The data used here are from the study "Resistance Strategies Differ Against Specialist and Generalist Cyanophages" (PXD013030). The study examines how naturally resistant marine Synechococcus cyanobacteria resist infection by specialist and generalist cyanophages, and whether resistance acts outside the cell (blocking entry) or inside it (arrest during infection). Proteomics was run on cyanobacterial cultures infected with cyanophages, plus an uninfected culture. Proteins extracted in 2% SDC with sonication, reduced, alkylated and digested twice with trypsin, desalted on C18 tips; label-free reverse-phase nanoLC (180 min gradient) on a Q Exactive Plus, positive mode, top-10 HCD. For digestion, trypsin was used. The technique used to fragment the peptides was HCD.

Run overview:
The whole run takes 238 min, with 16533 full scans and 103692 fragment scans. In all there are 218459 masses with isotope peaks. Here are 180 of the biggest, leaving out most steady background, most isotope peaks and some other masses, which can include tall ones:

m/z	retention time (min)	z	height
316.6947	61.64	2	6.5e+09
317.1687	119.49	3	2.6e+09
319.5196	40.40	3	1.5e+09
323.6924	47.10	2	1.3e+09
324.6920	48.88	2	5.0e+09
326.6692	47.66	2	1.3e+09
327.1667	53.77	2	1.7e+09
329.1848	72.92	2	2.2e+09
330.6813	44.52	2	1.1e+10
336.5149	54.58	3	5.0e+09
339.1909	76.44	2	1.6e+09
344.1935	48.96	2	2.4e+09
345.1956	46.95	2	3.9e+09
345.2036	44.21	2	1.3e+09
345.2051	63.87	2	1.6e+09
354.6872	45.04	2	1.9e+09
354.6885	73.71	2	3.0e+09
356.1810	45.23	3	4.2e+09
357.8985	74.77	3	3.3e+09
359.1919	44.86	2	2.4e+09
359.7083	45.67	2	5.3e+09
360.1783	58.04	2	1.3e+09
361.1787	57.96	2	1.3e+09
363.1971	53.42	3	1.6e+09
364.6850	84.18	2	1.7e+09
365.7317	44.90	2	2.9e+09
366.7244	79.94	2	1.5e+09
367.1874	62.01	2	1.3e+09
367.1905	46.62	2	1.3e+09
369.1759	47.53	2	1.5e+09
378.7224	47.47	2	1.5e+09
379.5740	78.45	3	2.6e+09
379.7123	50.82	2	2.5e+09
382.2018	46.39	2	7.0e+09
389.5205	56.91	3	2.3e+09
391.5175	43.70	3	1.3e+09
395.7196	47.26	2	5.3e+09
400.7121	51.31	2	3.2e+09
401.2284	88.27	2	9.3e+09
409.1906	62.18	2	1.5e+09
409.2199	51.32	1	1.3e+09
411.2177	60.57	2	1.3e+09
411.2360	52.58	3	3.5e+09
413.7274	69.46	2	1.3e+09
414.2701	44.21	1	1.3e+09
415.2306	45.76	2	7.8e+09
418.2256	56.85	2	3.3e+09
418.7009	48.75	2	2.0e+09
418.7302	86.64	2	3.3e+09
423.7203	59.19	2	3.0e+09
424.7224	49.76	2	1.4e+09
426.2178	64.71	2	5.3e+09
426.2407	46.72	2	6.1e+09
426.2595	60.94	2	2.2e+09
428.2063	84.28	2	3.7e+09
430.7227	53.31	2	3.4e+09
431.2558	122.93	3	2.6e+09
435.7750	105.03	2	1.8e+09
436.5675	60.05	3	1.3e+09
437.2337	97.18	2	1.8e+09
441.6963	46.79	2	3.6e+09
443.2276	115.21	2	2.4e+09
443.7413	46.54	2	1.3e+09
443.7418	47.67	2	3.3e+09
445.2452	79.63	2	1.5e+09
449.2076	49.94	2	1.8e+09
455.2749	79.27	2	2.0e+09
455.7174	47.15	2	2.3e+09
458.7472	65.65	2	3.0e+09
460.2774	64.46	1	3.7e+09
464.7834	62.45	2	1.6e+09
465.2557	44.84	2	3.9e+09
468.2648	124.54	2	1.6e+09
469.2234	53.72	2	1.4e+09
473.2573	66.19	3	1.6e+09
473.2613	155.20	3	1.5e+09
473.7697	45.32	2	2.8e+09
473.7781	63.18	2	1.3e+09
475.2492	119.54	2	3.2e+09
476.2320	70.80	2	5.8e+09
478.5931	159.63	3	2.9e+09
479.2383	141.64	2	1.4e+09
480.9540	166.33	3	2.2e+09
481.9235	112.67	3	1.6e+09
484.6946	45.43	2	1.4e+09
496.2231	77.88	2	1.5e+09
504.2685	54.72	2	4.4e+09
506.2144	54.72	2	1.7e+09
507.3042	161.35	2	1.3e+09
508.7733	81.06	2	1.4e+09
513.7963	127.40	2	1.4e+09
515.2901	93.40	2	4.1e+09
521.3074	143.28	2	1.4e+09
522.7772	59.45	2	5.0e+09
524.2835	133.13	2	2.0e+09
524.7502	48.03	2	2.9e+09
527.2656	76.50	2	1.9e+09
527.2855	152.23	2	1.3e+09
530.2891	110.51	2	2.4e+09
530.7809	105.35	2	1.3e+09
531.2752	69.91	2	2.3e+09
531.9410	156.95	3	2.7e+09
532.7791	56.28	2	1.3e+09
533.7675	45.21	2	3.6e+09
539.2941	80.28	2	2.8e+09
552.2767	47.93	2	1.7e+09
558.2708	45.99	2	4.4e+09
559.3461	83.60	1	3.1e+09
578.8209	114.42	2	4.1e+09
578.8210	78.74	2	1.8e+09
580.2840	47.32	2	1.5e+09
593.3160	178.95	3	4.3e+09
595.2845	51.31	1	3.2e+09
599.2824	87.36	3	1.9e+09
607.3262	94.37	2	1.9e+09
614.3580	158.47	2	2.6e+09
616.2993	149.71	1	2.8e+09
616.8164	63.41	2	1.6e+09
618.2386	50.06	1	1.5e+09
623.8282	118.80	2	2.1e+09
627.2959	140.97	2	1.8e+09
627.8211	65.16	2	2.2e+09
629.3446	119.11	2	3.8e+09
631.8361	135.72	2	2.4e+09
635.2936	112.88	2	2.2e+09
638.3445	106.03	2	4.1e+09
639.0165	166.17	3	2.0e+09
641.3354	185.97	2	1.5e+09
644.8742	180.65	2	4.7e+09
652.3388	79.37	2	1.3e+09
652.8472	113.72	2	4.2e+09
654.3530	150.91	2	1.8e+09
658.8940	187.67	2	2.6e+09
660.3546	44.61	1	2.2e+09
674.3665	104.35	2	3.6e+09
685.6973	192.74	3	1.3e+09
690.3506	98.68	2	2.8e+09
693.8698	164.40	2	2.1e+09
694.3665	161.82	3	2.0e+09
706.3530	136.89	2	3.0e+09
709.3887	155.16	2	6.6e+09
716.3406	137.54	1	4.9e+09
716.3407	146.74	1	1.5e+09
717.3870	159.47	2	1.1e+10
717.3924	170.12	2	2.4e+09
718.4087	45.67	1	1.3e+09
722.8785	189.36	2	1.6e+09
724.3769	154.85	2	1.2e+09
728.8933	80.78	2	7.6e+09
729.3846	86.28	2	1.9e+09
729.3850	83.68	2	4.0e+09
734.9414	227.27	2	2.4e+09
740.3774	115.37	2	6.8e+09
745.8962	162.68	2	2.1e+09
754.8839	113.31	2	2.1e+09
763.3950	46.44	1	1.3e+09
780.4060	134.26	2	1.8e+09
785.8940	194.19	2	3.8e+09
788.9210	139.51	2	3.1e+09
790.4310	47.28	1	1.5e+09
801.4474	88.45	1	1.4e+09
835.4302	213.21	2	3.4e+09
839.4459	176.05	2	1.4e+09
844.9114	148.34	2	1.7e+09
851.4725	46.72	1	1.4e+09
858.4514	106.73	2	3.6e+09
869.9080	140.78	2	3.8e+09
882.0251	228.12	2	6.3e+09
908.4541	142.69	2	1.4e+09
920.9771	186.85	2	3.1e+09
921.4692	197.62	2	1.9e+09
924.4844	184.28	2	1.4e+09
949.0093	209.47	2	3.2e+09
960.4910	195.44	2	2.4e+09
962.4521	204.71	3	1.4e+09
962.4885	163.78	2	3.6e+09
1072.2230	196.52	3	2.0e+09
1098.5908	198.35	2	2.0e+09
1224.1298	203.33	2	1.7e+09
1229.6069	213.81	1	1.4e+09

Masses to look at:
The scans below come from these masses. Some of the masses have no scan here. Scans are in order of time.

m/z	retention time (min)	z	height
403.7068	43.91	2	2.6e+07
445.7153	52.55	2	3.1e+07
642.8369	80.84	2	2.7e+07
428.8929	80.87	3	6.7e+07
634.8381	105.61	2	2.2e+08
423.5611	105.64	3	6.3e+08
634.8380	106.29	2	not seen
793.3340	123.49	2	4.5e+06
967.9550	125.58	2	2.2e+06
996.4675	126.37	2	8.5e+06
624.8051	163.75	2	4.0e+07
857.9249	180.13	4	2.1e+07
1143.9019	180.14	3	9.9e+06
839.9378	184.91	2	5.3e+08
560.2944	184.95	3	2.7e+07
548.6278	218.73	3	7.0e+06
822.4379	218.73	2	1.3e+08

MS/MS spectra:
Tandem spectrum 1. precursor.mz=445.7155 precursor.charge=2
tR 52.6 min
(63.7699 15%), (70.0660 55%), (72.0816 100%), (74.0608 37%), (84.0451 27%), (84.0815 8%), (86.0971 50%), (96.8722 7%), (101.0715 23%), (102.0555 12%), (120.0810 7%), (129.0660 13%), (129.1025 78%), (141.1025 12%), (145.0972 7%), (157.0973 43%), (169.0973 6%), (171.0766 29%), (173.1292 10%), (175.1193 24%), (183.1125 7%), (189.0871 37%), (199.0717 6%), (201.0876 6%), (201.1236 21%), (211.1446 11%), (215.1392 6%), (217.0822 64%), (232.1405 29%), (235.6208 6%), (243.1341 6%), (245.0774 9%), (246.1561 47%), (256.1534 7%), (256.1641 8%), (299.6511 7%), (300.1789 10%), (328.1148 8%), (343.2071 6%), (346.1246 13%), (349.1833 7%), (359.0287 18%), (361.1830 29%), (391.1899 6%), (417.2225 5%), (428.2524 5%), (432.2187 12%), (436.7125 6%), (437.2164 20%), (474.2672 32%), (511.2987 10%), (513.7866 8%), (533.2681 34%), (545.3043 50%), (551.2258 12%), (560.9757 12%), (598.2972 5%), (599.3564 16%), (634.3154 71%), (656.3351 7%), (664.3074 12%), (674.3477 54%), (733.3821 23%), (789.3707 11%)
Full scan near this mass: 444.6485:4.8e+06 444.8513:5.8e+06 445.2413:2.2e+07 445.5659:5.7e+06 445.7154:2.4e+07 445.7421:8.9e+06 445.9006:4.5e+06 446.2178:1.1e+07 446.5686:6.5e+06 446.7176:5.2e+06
Annotated peaks:
- a(1), 74.0608
- imm(E-H2O), 84.0451
- imm(L/I), 86.0971
- imm(E), 102.0555
- y(1), 175.1193
- a(2), 189.0871
- b(2)-H2O, 199.0717
- b(2), 217.0822
- y(2), 232.1405
- b(3)-H2O, 328.1148
- b(3), 346.1246
- y(3), 361.1830
- prec-H2O++, 436.7125
- y(4), 474.2672
- y(5), 545.3043
- y(6)-H2O, 656.3351
- y(6), 674.3477
- y(7), 789.3707
Best match: TDEALEGR
Conf.: 0.99
Further peaks fit a co-eluting peptide: GVVTTADAR [z=2] - b(2) 157.0973, y(2) 246.1561, b(3) 256.1641, y(4) 432.2187, y(5) 533.2681, y(6) 634.3154, y(7) 733.3821

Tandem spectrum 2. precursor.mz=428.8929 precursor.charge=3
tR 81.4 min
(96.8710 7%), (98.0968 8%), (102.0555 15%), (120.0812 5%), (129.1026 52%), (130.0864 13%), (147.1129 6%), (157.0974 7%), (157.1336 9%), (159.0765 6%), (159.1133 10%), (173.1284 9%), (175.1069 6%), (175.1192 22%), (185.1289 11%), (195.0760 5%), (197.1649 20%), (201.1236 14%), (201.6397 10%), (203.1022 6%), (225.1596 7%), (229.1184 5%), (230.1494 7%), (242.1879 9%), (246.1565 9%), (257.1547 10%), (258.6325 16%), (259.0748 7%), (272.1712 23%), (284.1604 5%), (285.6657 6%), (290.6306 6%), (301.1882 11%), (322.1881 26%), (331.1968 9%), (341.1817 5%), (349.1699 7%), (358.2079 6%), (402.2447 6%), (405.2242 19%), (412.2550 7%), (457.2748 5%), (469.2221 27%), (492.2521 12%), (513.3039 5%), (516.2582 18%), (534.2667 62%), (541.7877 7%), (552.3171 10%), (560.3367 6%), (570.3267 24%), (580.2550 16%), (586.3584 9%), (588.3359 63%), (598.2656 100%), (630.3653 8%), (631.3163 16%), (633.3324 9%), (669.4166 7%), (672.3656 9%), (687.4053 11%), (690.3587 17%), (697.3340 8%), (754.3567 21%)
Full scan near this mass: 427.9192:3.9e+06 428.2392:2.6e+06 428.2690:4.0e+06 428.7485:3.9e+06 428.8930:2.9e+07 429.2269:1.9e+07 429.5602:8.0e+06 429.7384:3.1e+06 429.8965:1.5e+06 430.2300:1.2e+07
Annotated peaks:
- imm(E), 102.0555
- imm(F), 120.0812
- b(3)-H2O++, 157.0974
- internal TG, 159.0765
- internal TV-CO, 173.1284
- internal TT-CO, 175.1069
- y(1), 175.1192
- internal TV, 201.1236
- internal TT, 203.1022
- internal VE, 229.1184
- b(2), 230.1494
- b(5)-H2O++, 257.1547
- b(6)-H2O++, 285.6657
- y(4)-H2O++, 290.6306
- y(2), 322.1881
- b(3), 331.1968
- y(5)++, 349.1699
- y(3)-CH4SO, 405.2242
- b(4)-H2O, 412.2550
- y(3), 469.2221
- b(5)-H2O, 513.3039
- y(4)-CH4SO, 534.2667
- a(6), 560.3367
- b(6)-H2O, 570.3267
- y(4)-H2O, 580.2550
- b(6), 588.3359
- y(4), 598.2656
- y(5)-CH4SO, 633.3324
- b(7), 687.4053
- y(6)-CH4SO, 690.3587
- y(5), 697.3340
- y(6), 754.3567
Best match: KTTVTGVEM(+15.99)FR
Conf.: 0.99

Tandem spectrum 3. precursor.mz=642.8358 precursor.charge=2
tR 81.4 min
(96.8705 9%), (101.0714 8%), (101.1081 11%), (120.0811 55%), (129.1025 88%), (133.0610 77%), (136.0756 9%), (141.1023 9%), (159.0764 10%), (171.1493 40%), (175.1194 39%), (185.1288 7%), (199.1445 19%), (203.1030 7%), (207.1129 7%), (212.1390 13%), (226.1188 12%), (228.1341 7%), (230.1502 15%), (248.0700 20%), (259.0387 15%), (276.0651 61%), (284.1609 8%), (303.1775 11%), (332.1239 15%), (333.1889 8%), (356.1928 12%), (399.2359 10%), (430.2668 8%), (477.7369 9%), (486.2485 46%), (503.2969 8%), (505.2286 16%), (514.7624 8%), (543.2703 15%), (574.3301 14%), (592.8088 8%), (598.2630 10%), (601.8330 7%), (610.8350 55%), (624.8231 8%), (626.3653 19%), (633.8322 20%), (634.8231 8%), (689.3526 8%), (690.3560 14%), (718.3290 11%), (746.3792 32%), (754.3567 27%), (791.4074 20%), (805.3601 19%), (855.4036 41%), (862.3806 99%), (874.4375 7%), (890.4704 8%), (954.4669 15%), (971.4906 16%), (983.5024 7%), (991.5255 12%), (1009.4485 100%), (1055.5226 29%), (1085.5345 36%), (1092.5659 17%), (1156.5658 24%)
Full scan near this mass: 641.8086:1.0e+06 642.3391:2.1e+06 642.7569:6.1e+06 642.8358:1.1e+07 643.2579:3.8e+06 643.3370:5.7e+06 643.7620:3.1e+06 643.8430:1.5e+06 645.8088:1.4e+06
Same neutral mass as scan 2, in a different charge state and at about the same time. Shared peaks include scan 2's b(2), y(1), y(4) and y(6).
Annotated peaks:
- a(1), 101.1081
- imm(F), 120.0811
- y(1), 175.1194
- b(2)-H2O, 212.1390
- b(2), 230.1502
- b(4), 430.2668
- y(8)++, 477.7369
- y(4), 598.2630
- prec-CH4SO++, 610.8350
- prec-H2O++, 633.8322
- y(6)-CH4SO, 690.3560
- y(6), 754.3567
- y(7)-CH4SO, 791.4074
- y(7), 855.4036
- y(8)-CH4SO, 890.4704
- y(8), 954.4669
- y(9)-CH4SO, 991.5255
- y(9), 1055.5226
- y(10)-CH4SO, 1092.5659
- y(10), 1156.5658
Best match: KTTVTGVEM(+15.99)FR
Conf.: 0.99

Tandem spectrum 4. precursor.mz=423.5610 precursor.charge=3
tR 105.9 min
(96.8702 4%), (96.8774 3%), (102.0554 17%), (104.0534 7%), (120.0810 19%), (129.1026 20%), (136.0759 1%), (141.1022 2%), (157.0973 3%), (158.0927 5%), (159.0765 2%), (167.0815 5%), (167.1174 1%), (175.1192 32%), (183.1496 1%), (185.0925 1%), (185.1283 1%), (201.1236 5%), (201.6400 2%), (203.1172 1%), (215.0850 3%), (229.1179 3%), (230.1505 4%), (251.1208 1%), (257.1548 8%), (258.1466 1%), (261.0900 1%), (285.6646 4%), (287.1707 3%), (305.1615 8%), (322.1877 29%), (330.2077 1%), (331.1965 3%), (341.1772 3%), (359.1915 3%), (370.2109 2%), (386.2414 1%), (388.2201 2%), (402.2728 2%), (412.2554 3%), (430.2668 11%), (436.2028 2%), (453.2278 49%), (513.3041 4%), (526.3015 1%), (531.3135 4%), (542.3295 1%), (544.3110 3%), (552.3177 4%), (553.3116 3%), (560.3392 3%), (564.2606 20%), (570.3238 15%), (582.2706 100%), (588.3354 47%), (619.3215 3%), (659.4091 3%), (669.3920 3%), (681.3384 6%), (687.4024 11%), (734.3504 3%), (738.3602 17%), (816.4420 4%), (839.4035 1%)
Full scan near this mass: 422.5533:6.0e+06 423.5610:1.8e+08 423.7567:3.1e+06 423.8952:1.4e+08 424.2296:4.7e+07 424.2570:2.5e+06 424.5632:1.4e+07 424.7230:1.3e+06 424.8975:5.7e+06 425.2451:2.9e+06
Relative to scan 2, this peptide measures about 16.00 Da lighter. The peaks in common include that scan's b(2), b(3), b(6), b(7), y(1) and y(2). Shifted by that mass, divided by the ion's charge: that scan's y(3) to 453.2278, y(4) to 582.2706, y(5) to 681.3384, y(5)++ to 341.1772, y(6) to 738.3602.
Annotated peaks:
- imm(E), 102.0554
- imm(M), 104.0534
- imm(F), 120.0810
- b(3)-H2O++, 157.0973
- y(1)-NH3, 158.0927
- internal TG, 159.0765
- y(1), 175.1192
- internal TV, 201.1236
- internal VE, 229.1179
- b(2), 230.1505
- b(5)-H2O++, 257.1548
- internal VTG, 258.1466
- internal EM, 261.0900
- b(6)-H2O++, 285.6646
- y(2)-NH3, 305.1615
- y(2), 322.1877
- b(3), 331.1965
- y(5)++, 341.1772
- internal TVTG, 359.1915
- a(4), 402.2728
- b(4)-H2O, 412.2554
- b(4), 430.2668
- y(3)-NH3, 436.2028
- y(3), 453.2278
- b(5)-H2O, 513.3041
- b(5), 531.3135
- a(6), 560.3392
- y(4)-H2O, 564.2606
- b(6)-H2O, 570.3238
- y(4), 582.2706
- b(6), 588.3354
- a(7), 659.4091
- b(7)-H2O, 669.3920
- y(5), 681.3384
- b(7), 687.4024
- y(6), 738.3602
- b(8), 816.4420
- y(7), 839.4035
Best match: KTTVTGVEMFR
Conf.: 0.99

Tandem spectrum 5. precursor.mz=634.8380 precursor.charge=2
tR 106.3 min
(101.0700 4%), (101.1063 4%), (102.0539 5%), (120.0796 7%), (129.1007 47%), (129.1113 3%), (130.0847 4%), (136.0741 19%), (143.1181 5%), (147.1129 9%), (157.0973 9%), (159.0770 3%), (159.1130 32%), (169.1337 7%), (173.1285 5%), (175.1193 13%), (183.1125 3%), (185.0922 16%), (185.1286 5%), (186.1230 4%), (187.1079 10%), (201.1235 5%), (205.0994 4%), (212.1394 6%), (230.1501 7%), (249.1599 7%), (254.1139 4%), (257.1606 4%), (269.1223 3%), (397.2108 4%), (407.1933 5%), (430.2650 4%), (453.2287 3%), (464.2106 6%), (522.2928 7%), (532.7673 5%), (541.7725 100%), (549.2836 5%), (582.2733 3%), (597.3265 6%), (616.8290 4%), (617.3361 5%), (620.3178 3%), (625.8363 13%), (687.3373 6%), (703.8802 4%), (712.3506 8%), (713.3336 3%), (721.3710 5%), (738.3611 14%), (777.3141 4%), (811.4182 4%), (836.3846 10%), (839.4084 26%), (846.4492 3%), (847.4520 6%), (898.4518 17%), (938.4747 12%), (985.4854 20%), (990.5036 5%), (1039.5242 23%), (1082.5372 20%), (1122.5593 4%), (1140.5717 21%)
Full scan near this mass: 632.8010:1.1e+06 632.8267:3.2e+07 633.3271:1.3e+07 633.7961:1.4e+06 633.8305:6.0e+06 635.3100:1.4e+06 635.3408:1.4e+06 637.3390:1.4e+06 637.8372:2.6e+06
Same neutral mass as scan 4, at another charge and at about the same time. Shared peaks include scan 4's b(2), b(4), y(1), y(3), y(4), y(6) and y(7).
Annotated peaks:
- a(1), 101.1063
- imm(E), 102.0539
- imm(F), 120.0796
- y(1), 175.1193
- b(2)-H2O, 212.1394
- b(2), 230.1501
- b(4), 430.2650
- y(3), 453.2287
- y(4), 582.2733
- prec-H2O++, 625.8363
- y(6), 738.3611
- y(7), 839.4084
- y(8), 938.4747
- y(9), 1039.5242
- y(10)-H2O, 1122.5593
- y(10), 1140.5717
Best match: KTTVTGVEMFR
Conf.: 0.99
Further peaks fit a co-eluting peptide: SVPSSVDSISYK [z=2] - y(1) 147.1129, b(2) 187.1079, y(3) 397.2108, y(5) 597.3265, y(6) 712.3506, y(7) 811.4182, y(8) 898.4518, y(9) 985.4854, y(10) 1082.5372

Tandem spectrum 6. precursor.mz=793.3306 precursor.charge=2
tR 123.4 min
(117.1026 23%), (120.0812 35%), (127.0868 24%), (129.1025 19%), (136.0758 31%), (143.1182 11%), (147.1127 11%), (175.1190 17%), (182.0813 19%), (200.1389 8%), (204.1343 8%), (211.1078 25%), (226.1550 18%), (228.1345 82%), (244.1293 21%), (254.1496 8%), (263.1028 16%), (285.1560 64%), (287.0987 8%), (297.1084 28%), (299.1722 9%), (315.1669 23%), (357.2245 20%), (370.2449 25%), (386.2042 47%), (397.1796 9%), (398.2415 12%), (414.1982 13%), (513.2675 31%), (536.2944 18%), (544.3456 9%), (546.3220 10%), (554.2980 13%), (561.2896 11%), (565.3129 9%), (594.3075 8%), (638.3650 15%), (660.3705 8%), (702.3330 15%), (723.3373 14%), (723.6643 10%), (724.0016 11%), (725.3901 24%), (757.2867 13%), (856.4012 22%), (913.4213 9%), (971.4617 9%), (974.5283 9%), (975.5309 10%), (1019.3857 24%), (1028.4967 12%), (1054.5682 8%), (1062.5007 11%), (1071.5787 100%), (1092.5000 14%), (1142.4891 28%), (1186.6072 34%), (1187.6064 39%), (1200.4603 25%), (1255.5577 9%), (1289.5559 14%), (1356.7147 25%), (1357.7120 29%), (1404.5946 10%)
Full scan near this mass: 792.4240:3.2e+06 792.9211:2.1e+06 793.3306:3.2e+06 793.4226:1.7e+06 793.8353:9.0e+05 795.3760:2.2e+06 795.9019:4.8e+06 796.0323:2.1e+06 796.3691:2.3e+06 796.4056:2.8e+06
Annotated peaks:
- imm(F), 120.0812
- imm(Y), 136.0758
- y(1), 182.0813
- b(2), 244.1293
- internal GGGD, 287.0987
- y(2), 297.1084
- b(3), 315.1669
- b(4), 386.2042
- b(6), 554.2980
- b(10), 856.4012
- b(11), 913.4213
- b(14), 1142.4891
- y(13), 1200.4603
- b(15), 1289.5559
- b(16), 1404.5946
Best match: KDAAPAGGGMGGGDFDY
Conf.: 0.90
Further peaks fit a co-eluting peptide: VQGIDPGSGLNQASLK [z=2] - y(1) 147.1127, b(2) 228.1345, b(3) 285.1560, b(4) 398.2415, b(5) 513.2675, y(5) 546.3220, y(6) 660.3705, y(10) 974.5283, y(11) 1071.5787, y(12) 1186.6072, y(14) 1356.7147

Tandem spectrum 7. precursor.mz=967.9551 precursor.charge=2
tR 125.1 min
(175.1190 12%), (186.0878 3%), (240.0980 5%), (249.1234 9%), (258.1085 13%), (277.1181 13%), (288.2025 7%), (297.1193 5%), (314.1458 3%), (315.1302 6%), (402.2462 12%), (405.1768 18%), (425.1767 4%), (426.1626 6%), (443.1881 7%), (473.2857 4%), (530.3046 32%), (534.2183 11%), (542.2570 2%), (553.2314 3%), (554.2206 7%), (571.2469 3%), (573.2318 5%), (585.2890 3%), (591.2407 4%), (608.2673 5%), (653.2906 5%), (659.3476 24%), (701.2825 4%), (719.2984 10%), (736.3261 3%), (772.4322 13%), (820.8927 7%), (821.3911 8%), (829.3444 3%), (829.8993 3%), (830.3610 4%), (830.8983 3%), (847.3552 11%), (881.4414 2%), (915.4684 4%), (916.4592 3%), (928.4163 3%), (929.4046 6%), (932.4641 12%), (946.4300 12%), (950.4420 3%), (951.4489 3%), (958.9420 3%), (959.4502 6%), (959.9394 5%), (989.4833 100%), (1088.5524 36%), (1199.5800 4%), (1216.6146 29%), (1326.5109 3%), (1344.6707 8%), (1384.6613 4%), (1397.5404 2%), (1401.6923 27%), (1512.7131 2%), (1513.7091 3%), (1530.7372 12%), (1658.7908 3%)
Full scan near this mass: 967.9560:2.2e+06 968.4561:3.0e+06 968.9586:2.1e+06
Annotated peaks:
- y(1), 175.1190
- internal GQ, 186.0878
- internal EQ-H2O, 240.0980
- a(2), 249.1234
- internal EQ, 258.1085
- b(2), 277.1181
- y(2), 288.2025
- internal QEG-H2O, 297.1193
- internal GQQ, 314.1458
- internal QEG, 315.1302
- y(3), 402.2462
- b(3), 405.1768
- internal QEGQ, 443.1881
- y(4), 473.2857
- y(5), 530.3046
- b(4), 534.2183
- b(5)-H2O, 573.2318
- b(5), 591.2407
- y(6), 659.3476
- b(6)-H2O, 701.2825
- b(6), 719.2984
- y(7), 772.4322
- y(15)-H2O++, 820.8927
- y(15)-NH3++, 821.3911
- b(7)-H2O, 829.3444
- y(15)++, 829.8993
- b(7), 847.3552
- b(8)-H2O, 928.4163
- b(8)-NH3, 929.4046
- y(8), 932.4641
- b(8), 946.4300
- prec-H2O++, 958.9420
- prec-NH3++, 959.4502
- y(9), 989.4833
- y(10), 1088.5524
- y(11)-NH3, 1199.5800
- y(11), 1216.6146
- y(12), 1344.6707
- y(13)-NH3, 1384.6613
- y(13), 1401.6923
- y(14)-H2O, 1512.7131
- y(14)-NH3, 1513.7091
- y(14), 1530.7372
- y(15), 1658.7908
Best match: FEQEGQQVGC(+57.02)IEGANLR
Conf.: 0.99

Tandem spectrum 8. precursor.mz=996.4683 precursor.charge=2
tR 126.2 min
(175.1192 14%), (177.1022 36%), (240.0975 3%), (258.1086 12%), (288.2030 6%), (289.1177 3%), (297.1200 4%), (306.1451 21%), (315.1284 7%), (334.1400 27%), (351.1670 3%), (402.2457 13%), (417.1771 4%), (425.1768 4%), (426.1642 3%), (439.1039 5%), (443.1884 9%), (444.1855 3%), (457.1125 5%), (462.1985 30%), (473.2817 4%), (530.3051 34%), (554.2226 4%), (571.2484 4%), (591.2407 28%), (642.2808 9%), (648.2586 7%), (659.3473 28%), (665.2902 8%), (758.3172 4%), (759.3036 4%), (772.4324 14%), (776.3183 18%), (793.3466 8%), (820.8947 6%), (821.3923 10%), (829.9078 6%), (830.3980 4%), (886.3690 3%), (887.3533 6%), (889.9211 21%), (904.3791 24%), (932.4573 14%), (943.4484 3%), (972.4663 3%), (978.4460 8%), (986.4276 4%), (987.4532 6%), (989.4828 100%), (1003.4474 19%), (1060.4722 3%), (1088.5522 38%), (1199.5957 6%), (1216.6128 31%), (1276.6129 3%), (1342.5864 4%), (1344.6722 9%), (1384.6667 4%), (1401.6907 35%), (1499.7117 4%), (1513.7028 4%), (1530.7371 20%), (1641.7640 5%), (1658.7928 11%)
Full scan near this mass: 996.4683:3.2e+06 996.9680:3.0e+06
Annotated peaks:
- y(1), 175.1192
- internal QE-H2O, 240.0975
- internal QE, 258.1086
- y(2), 288.2030
- internal E(+57.02)Q-H2O, 297.1200
- a(2), 306.1451
- internal E(+57.02)Q, 315.1284
- b(2), 334.1400
- y(3), 402.2457
- internal QEGQ, 443.1884
- b(3)-H2O, 444.1855
- b(3), 462.1985
- y(4), 473.2817
- y(5), 530.3051
- b(4), 591.2407
- b(5), 648.2586
- y(6), 659.3473
- b(6)-H2O, 758.3172
- y(7), 772.4324
- b(6), 776.3183
- y(15)-H2O++, 820.8947
- y(15)-NH3++, 821.3923
- y(15)++, 829.9078
- b(7)-H2O, 886.3690
- b(7)-NH3, 887.3533
- b(7), 904.3791
- y(8), 932.4573
- y(9)-NH3, 972.4663
- b(8)-NH3, 986.4276
- prec-H2O++, 987.4532
- y(9), 989.4828
- b(8), 1003.4474
- b(9), 1060.4722
- y(10), 1088.5522
- y(11), 1216.6128
- y(12), 1344.6722
- y(13)-NH3, 1384.6667
- y(13), 1401.6907
- y(14)-NH3, 1513.7028
- y(14), 1530.7371
- y(15)-NH3, 1641.7640
- y(15), 1658.7928
Best match: FE(+57.02)QEGQQVGC(+57.02)IEGANLR
Conf.: 0.45
Competing matches: (+57.02)-FEQEGQQVGC(+57.02)IEGANLR 0.20

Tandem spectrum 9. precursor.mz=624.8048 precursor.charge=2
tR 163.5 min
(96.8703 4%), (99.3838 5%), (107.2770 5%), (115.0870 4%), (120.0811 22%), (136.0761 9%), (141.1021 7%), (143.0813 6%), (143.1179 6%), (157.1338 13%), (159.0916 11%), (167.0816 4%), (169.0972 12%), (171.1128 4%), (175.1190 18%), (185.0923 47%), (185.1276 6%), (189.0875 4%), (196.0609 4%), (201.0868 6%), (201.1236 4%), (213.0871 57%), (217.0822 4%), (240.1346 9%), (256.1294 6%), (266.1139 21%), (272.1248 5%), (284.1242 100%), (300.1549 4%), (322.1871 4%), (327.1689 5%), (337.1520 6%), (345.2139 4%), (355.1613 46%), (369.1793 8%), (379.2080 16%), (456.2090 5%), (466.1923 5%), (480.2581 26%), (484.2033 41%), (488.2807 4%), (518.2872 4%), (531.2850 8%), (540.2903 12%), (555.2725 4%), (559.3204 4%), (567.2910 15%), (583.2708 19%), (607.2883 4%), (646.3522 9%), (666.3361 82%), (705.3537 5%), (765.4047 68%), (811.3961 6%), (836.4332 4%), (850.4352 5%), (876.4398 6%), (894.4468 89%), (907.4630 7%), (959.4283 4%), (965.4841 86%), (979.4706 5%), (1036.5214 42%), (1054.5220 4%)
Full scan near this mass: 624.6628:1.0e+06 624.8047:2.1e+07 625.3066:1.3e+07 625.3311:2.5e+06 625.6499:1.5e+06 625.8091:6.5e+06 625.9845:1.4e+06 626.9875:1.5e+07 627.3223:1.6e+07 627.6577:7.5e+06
Annotated peaks:
- internal AA-CO, 115.0870
- imm(F), 120.0811
- internal PA-CO, 141.1021
- internal AA, 143.0813
- imm(W), 159.0916
- internal PA, 169.0972
- y(1), 175.1190
- a(2), 185.0923
- internal AE, 201.0868
- b(2), 213.0871
- internal PAA, 240.1346
- a(3), 256.1294
- b(3)-H2O, 266.1139
- internal AAE, 272.1248
- b(3), 284.1242
- internal AEV, 300.1549
- y(2), 322.1871
- a(4), 327.1689
- b(4)-H2O, 337.1520
- b(4), 355.1613
- internal PAAE, 369.1793
- y(3), 379.2080
- a(5), 456.2090
- b(5)-H2O, 466.1923
- y(4), 480.2581
- b(5), 484.2033
- y(10)++, 567.2910
- b(6), 583.2708
- y(5), 666.3361
- y(6), 765.4047
- y(7)-H2O, 876.4398
- y(7), 894.4468
- y(8), 965.4841
- y(9), 1036.5214
Best match: DPAAEVWTGFR
Conf.: 0.99

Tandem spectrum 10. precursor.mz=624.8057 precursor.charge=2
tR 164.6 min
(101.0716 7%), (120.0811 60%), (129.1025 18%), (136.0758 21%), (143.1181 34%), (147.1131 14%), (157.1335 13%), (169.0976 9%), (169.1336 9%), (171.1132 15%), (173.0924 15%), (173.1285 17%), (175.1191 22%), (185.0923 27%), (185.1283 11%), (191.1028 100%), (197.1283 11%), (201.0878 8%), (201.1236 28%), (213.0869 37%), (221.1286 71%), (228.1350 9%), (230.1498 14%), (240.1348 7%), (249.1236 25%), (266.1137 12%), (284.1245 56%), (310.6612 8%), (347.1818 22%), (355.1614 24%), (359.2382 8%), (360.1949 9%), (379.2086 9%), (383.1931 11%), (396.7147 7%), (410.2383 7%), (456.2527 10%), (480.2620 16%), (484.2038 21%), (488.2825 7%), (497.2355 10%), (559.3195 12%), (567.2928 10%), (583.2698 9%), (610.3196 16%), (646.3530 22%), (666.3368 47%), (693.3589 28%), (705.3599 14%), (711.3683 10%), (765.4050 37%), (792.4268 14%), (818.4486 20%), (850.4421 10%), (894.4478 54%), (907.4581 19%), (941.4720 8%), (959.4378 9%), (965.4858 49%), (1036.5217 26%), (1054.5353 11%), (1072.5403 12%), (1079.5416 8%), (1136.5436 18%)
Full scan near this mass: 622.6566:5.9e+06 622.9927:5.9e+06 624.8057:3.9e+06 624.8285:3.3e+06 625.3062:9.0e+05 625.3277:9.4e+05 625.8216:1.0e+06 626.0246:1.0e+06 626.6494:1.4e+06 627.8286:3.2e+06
The same precursor as scan 9. The peaks in common include scan 9's y(3), y(4), y(5), y(6), y(7), y(8), y(9) and y(10)++.
Annotated peaks:
- imm(F), 120.0811
- y(1), 175.1191
- a(2), 185.0923
- b(2), 213.0869
- internal PAA, 240.1348
- b(3)-H2O, 266.1137
- b(3), 284.1245
- b(4), 355.1614
- y(3), 379.2086
- y(4), 480.2620
- b(5), 484.2038
- y(10)++, 567.2928
- b(6), 583.2698
- y(5), 666.3368
- y(6), 765.4050
- y(7), 894.4478
- y(8), 965.4858
- y(9), 1036.5217
Best match: DPAAEVWTGFR
Conf.: 0.99

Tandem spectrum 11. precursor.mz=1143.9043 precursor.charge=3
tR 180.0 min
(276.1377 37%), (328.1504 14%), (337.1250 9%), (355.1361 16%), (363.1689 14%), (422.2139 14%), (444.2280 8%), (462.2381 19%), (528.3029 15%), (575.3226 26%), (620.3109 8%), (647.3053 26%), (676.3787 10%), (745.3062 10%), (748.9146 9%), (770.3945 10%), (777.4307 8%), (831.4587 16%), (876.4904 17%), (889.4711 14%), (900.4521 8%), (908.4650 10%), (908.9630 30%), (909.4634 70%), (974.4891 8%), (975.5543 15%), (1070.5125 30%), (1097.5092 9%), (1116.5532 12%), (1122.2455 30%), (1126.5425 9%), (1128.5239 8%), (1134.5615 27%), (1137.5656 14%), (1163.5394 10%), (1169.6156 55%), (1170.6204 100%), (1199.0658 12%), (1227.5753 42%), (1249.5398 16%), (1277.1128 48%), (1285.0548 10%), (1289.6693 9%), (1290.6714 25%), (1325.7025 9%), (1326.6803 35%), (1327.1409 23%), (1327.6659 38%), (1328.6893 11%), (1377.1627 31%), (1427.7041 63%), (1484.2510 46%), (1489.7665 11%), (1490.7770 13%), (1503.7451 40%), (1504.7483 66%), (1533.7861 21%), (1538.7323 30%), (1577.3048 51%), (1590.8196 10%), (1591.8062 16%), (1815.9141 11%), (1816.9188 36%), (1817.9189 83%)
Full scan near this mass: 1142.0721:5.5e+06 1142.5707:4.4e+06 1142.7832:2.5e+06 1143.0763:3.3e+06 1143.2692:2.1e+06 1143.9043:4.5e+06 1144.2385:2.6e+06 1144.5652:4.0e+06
Annotated peaks:
- b(2), 276.1377
- b(3), 363.1689
- b(4)-H2O, 444.2280
- b(4), 462.2381
- b(5), 575.3226
- b(6), 676.3787
- b(7), 777.4307
- b(8), 876.4904
- b(9), 975.5543
- y(20)++, 1070.5125
- y(10)-H2O, 1116.5532
- y(10), 1134.5615
- prec-H2O+++, 1137.5656
- y(22)++, 1163.5394
- y(23)++, 1199.0658
- y(24)++, 1227.5753
- y(25)++, 1277.1128
- b(13), 1289.6693
- b(13) M+1, 1290.6714
- y(27)++, 1377.1627
- y(28)++, 1427.7041
- y(29)++, 1484.2510
- y(30)++, 1533.7861
- y(31)++, 1577.3048
Best match: M(+15.99)KSVITTVVGAADSASRFPSASDMESVQGSIQR isolated at M+1
Conf.: 0.90

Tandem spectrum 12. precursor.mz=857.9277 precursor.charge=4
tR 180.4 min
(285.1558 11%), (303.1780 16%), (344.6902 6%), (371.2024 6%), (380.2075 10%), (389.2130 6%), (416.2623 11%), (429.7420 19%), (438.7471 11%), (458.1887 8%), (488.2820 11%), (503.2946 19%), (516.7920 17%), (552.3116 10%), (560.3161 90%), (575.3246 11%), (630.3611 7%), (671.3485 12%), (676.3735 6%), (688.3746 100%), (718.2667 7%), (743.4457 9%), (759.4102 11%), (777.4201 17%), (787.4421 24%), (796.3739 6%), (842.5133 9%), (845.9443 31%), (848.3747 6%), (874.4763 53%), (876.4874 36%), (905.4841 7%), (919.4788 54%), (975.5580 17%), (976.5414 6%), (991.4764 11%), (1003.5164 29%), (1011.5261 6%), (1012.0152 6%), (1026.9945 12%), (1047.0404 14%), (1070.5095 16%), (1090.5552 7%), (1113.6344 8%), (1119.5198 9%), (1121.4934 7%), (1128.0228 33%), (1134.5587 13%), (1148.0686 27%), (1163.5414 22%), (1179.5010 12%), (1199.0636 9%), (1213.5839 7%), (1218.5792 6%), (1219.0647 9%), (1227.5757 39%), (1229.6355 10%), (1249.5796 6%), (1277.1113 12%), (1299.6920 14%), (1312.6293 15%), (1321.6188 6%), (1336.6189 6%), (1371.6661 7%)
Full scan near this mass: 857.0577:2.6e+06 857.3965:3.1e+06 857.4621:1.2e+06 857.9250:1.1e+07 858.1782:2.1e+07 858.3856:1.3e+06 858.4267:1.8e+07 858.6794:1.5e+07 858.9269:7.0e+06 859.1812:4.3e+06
Annotated peaks:
- internal VQG, 285.1558
- y(2), 303.1780
- y(6)++, 344.6902
- b(7)-H2O++, 380.2075
- b(7)++, 389.2130
- y(3), 416.2623
- b(8)-H2O++, 429.7420
- b(8)++, 438.7471
- internal PSASD, 458.1887
- b(9)++, 488.2820
- y(4), 503.2946
- b(10)++, 516.7920
- b(11)++, 552.3116
- y(5), 560.3161
- b(5), 575.3246
- y(6)-NH3, 671.3485
- b(6), 676.3735
- y(6), 688.3746
- b(7)-H2O, 759.4102
- b(7), 777.4201
- y(7), 787.4421
- y(15)++, 796.3739
- b(17)++, 845.9443
- y(8), 874.4763
- b(8), 876.4874
- b(18)++, 919.4788
- b(9), 975.5580
- y(18)++, 991.4764
- y(9), 1003.5164
- b(20)++, 1011.5261
- y(19)++, 1026.9945
- b(21)++, 1047.0404
- y(20)++, 1070.5095
- b(22)++, 1090.5552
- y(21)-NH3++, 1119.5198
- y(21)++, 1128.0228
- y(10), 1134.5587
- b(23)++, 1148.0686
- y(22)++, 1163.5414
- y(23)++, 1199.0636
- b(24)++, 1213.5839
- y(24)-NH3++, 1219.0647
- y(24)++, 1227.5757
- y(11), 1249.5796
- y(25)++, 1277.1113
- b(26)-H2O++, 1312.6293
- b(26)++, 1321.6188
- y(12), 1336.6189
Best match: M(+15.99)KSVITTVVGAADSASRFPSASDMESVQGSIQR
Conf.: 0.99

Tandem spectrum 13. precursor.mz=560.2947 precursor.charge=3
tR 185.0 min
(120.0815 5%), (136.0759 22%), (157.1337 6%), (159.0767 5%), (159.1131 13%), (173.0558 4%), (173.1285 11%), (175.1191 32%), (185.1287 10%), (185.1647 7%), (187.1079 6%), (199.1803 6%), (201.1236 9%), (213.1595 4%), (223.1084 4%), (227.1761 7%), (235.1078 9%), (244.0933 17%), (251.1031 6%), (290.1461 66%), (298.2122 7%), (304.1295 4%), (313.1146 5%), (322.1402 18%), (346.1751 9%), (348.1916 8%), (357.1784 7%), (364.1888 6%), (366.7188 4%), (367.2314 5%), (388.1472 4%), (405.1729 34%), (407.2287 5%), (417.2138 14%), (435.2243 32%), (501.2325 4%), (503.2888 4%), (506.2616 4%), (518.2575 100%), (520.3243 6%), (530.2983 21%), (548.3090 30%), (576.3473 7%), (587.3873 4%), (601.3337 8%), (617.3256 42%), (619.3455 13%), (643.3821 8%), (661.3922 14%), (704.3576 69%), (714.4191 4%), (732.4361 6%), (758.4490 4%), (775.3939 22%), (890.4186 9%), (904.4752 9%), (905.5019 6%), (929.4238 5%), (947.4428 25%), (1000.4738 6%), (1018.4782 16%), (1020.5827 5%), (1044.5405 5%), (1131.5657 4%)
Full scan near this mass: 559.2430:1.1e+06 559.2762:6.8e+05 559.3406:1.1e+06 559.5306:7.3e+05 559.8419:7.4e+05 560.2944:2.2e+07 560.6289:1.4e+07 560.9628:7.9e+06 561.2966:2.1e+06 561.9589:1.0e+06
Annotated peaks:
- imm(Y), 136.0759
- internal AL-CO, 157.1337
- internal AS, 159.0767
- internal SV-CO, 159.1131
- internal GD, 173.0558
- a(2), 173.1285
- y(1), 175.1191
- internal AL, 185.1287
- internal VL-CO, 185.1647
- internal SV, 187.1079
- internal LL-CO, 199.1803
- b(2), 201.1236
- internal VL, 213.1595
- internal SY-CO, 223.1084
- internal LL, 227.1761
- internal YA, 235.1078
- internal AGD, 244.0933
- internal SY, 251.1031
- y(2), 290.1461
- internal ALL, 298.2122
- internal SYA-H2O, 304.1295
- internal SYA, 322.1402
- b(3)-H2O, 346.1751
- internal YAL, 348.1916
- internal LAGD, 357.1784
- b(3), 364.1888
- y(3)-NH3, 388.1472
- y(3), 405.1729
- a(4), 407.2287
- b(4)-H2O, 417.2138
- b(4), 435.2243
- y(4)-NH3, 501.2325
- y(4), 518.2575
- b(5)-H2O, 530.2983
- b(5), 548.3090
- y(5), 617.3256
- b(6)-H2O, 643.3821
- b(6), 661.3922
- y(6), 704.3576
- b(7)-H2O, 714.4191
- b(7), 732.4361
- y(7), 775.3939
- y(8), 890.4186
- b(9), 904.4752
- y(9), 947.4428
- y(10)-H2O, 1000.4738
- y(10), 1018.4782
- b(11)-H2O, 1044.5405
- y(11), 1131.5657
Best match: ISYALLAGDASVLDDR
Conf.: 0.99

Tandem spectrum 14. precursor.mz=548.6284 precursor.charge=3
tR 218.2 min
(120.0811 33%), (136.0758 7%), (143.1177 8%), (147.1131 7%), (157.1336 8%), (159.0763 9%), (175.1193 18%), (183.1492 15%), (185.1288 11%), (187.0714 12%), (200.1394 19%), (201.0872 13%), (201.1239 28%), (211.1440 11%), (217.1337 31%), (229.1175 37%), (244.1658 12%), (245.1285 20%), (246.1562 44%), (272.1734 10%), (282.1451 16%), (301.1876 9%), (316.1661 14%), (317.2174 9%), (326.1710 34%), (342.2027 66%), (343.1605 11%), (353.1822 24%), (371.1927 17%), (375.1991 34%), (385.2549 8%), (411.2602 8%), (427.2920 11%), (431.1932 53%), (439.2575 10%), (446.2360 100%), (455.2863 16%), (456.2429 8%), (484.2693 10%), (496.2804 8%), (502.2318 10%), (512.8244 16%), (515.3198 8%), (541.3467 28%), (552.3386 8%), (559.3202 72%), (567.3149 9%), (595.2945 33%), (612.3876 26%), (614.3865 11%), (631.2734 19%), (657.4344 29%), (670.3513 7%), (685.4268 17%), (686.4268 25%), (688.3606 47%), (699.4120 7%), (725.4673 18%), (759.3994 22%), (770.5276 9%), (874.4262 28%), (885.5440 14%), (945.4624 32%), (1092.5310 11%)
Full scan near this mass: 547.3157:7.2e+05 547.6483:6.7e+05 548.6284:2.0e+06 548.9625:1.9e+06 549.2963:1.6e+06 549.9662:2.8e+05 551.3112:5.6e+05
Annotated peaks:
- imm(F), 120.0811
- internal LA-CO, 157.1336
- internal AD-CO, 159.0763
- y(1), 175.1193
- internal LP-CO, 183.1492
- internal LA, 185.1288
- internal AD, 187.0714
- internal AE, 201.0872
- a(2), 201.1239
- internal LP, 211.1440
- internal PF-CO, 217.1337
- b(2), 229.1175
- internal PF, 245.1285
- y(2), 246.1562
- internal PFA, 316.1661
- b(3), 342.2027
- y(3), 375.1991
- a(4), 427.2920
- internal PFAD, 431.1932
- internal DLLP, 439.2575
- y(4), 446.2360
- b(4), 455.2863
- internal PFADA, 502.2318
- b(5), 552.3386
- y(5), 559.3202
- y(11)++, 595.2945
- internal PFADAE, 631.2734
- y(6)-H2O, 670.3513
- y(6), 688.3606
- b(6), 699.4120
- y(7), 759.3994
- y(8), 874.4262
- y(9), 945.4624
- y(10), 1092.5310
Best match: LDLLPFADAELAEAR
Conf.: 0.99

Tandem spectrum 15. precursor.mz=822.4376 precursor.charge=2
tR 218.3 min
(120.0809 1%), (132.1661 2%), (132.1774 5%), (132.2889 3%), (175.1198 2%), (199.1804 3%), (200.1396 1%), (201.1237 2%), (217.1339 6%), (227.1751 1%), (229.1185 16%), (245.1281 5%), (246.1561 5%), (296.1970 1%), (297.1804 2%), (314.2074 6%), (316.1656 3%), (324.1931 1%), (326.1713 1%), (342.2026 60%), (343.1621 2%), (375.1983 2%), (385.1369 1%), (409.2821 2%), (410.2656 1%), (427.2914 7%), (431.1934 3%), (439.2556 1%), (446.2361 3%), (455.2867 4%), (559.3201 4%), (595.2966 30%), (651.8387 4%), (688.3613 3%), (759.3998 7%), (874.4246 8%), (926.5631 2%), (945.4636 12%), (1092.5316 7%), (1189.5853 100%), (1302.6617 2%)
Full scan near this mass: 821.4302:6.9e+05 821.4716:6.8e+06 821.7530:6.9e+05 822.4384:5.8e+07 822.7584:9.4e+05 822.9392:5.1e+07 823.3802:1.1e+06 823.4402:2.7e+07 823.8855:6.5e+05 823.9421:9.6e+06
The same neutral mass as scan 14, at another charge and at about the same time. Shared peaks include scan 14's y(4), y(5), y(6), y(7), y(8), y(9), y(10) and y(11)++.
Annotated peaks:
- imm(F), 120.0809
- y(1), 175.1198
- internal LL-CO, 199.1804
- a(2), 201.1237
- internal PF-CO, 217.1339
- internal LL, 227.1751
- b(2), 229.1185
- internal PF, 245.1281
- y(2), 246.1561
- a(3), 314.2074
- internal PFA, 316.1656
- b(3)-H2O, 324.1931
- b(3), 342.2026
- y(3), 375.1983
- a(4), 427.2914
- internal PFAD, 431.1934
- internal DLLP, 439.2556
- y(4), 446.2361
- b(4), 455.2867
- y(5), 559.3201
- y(11)++, 595.2966
- y(12)++, 651.8387
- y(6), 688.3613
- y(7), 759.3998
- y(8), 874.4246
- y(9), 945.4636
- y(10), 1092.5316
- y(11), 1189.5853
- y(12), 1302.6617
Best match: LDLLPFADAELAEAR
Conf.: 0.99

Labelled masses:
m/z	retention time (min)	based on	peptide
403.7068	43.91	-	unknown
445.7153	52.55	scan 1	TDEALEGR
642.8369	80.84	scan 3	KTTVTGVEM(+15.99)FR
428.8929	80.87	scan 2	KTTVTGVEM(+15.99)FR
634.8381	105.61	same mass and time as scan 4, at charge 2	KTTVTGVEMFR
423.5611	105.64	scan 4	KTTVTGVEMFR
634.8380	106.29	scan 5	KTTVTGVEMFR
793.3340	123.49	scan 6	KDAAPAGGGMGGGDFDY
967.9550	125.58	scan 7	FEQEGQQVGC(+57.02)IEGANLR
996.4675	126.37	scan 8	FE(+57.02)QEGQQVGC(+57.02)IEGANLR (only a guess)
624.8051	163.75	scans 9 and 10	DPAAEVWTGFR
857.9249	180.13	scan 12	M(+15.99)KSVITTVVGAADSASRFPSASDMESVQGSIQR
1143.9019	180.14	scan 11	M(+15.99)KSVITTVVGAADSASRFPSASDMESVQGSIQR isolated at M+1
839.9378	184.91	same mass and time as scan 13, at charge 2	ISYALLAGDASVLDDR
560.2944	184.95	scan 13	ISYALLAGDASVLDDR
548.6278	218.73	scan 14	LDLLPFADAELAEAR
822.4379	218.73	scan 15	LDLLPFADAELAEAR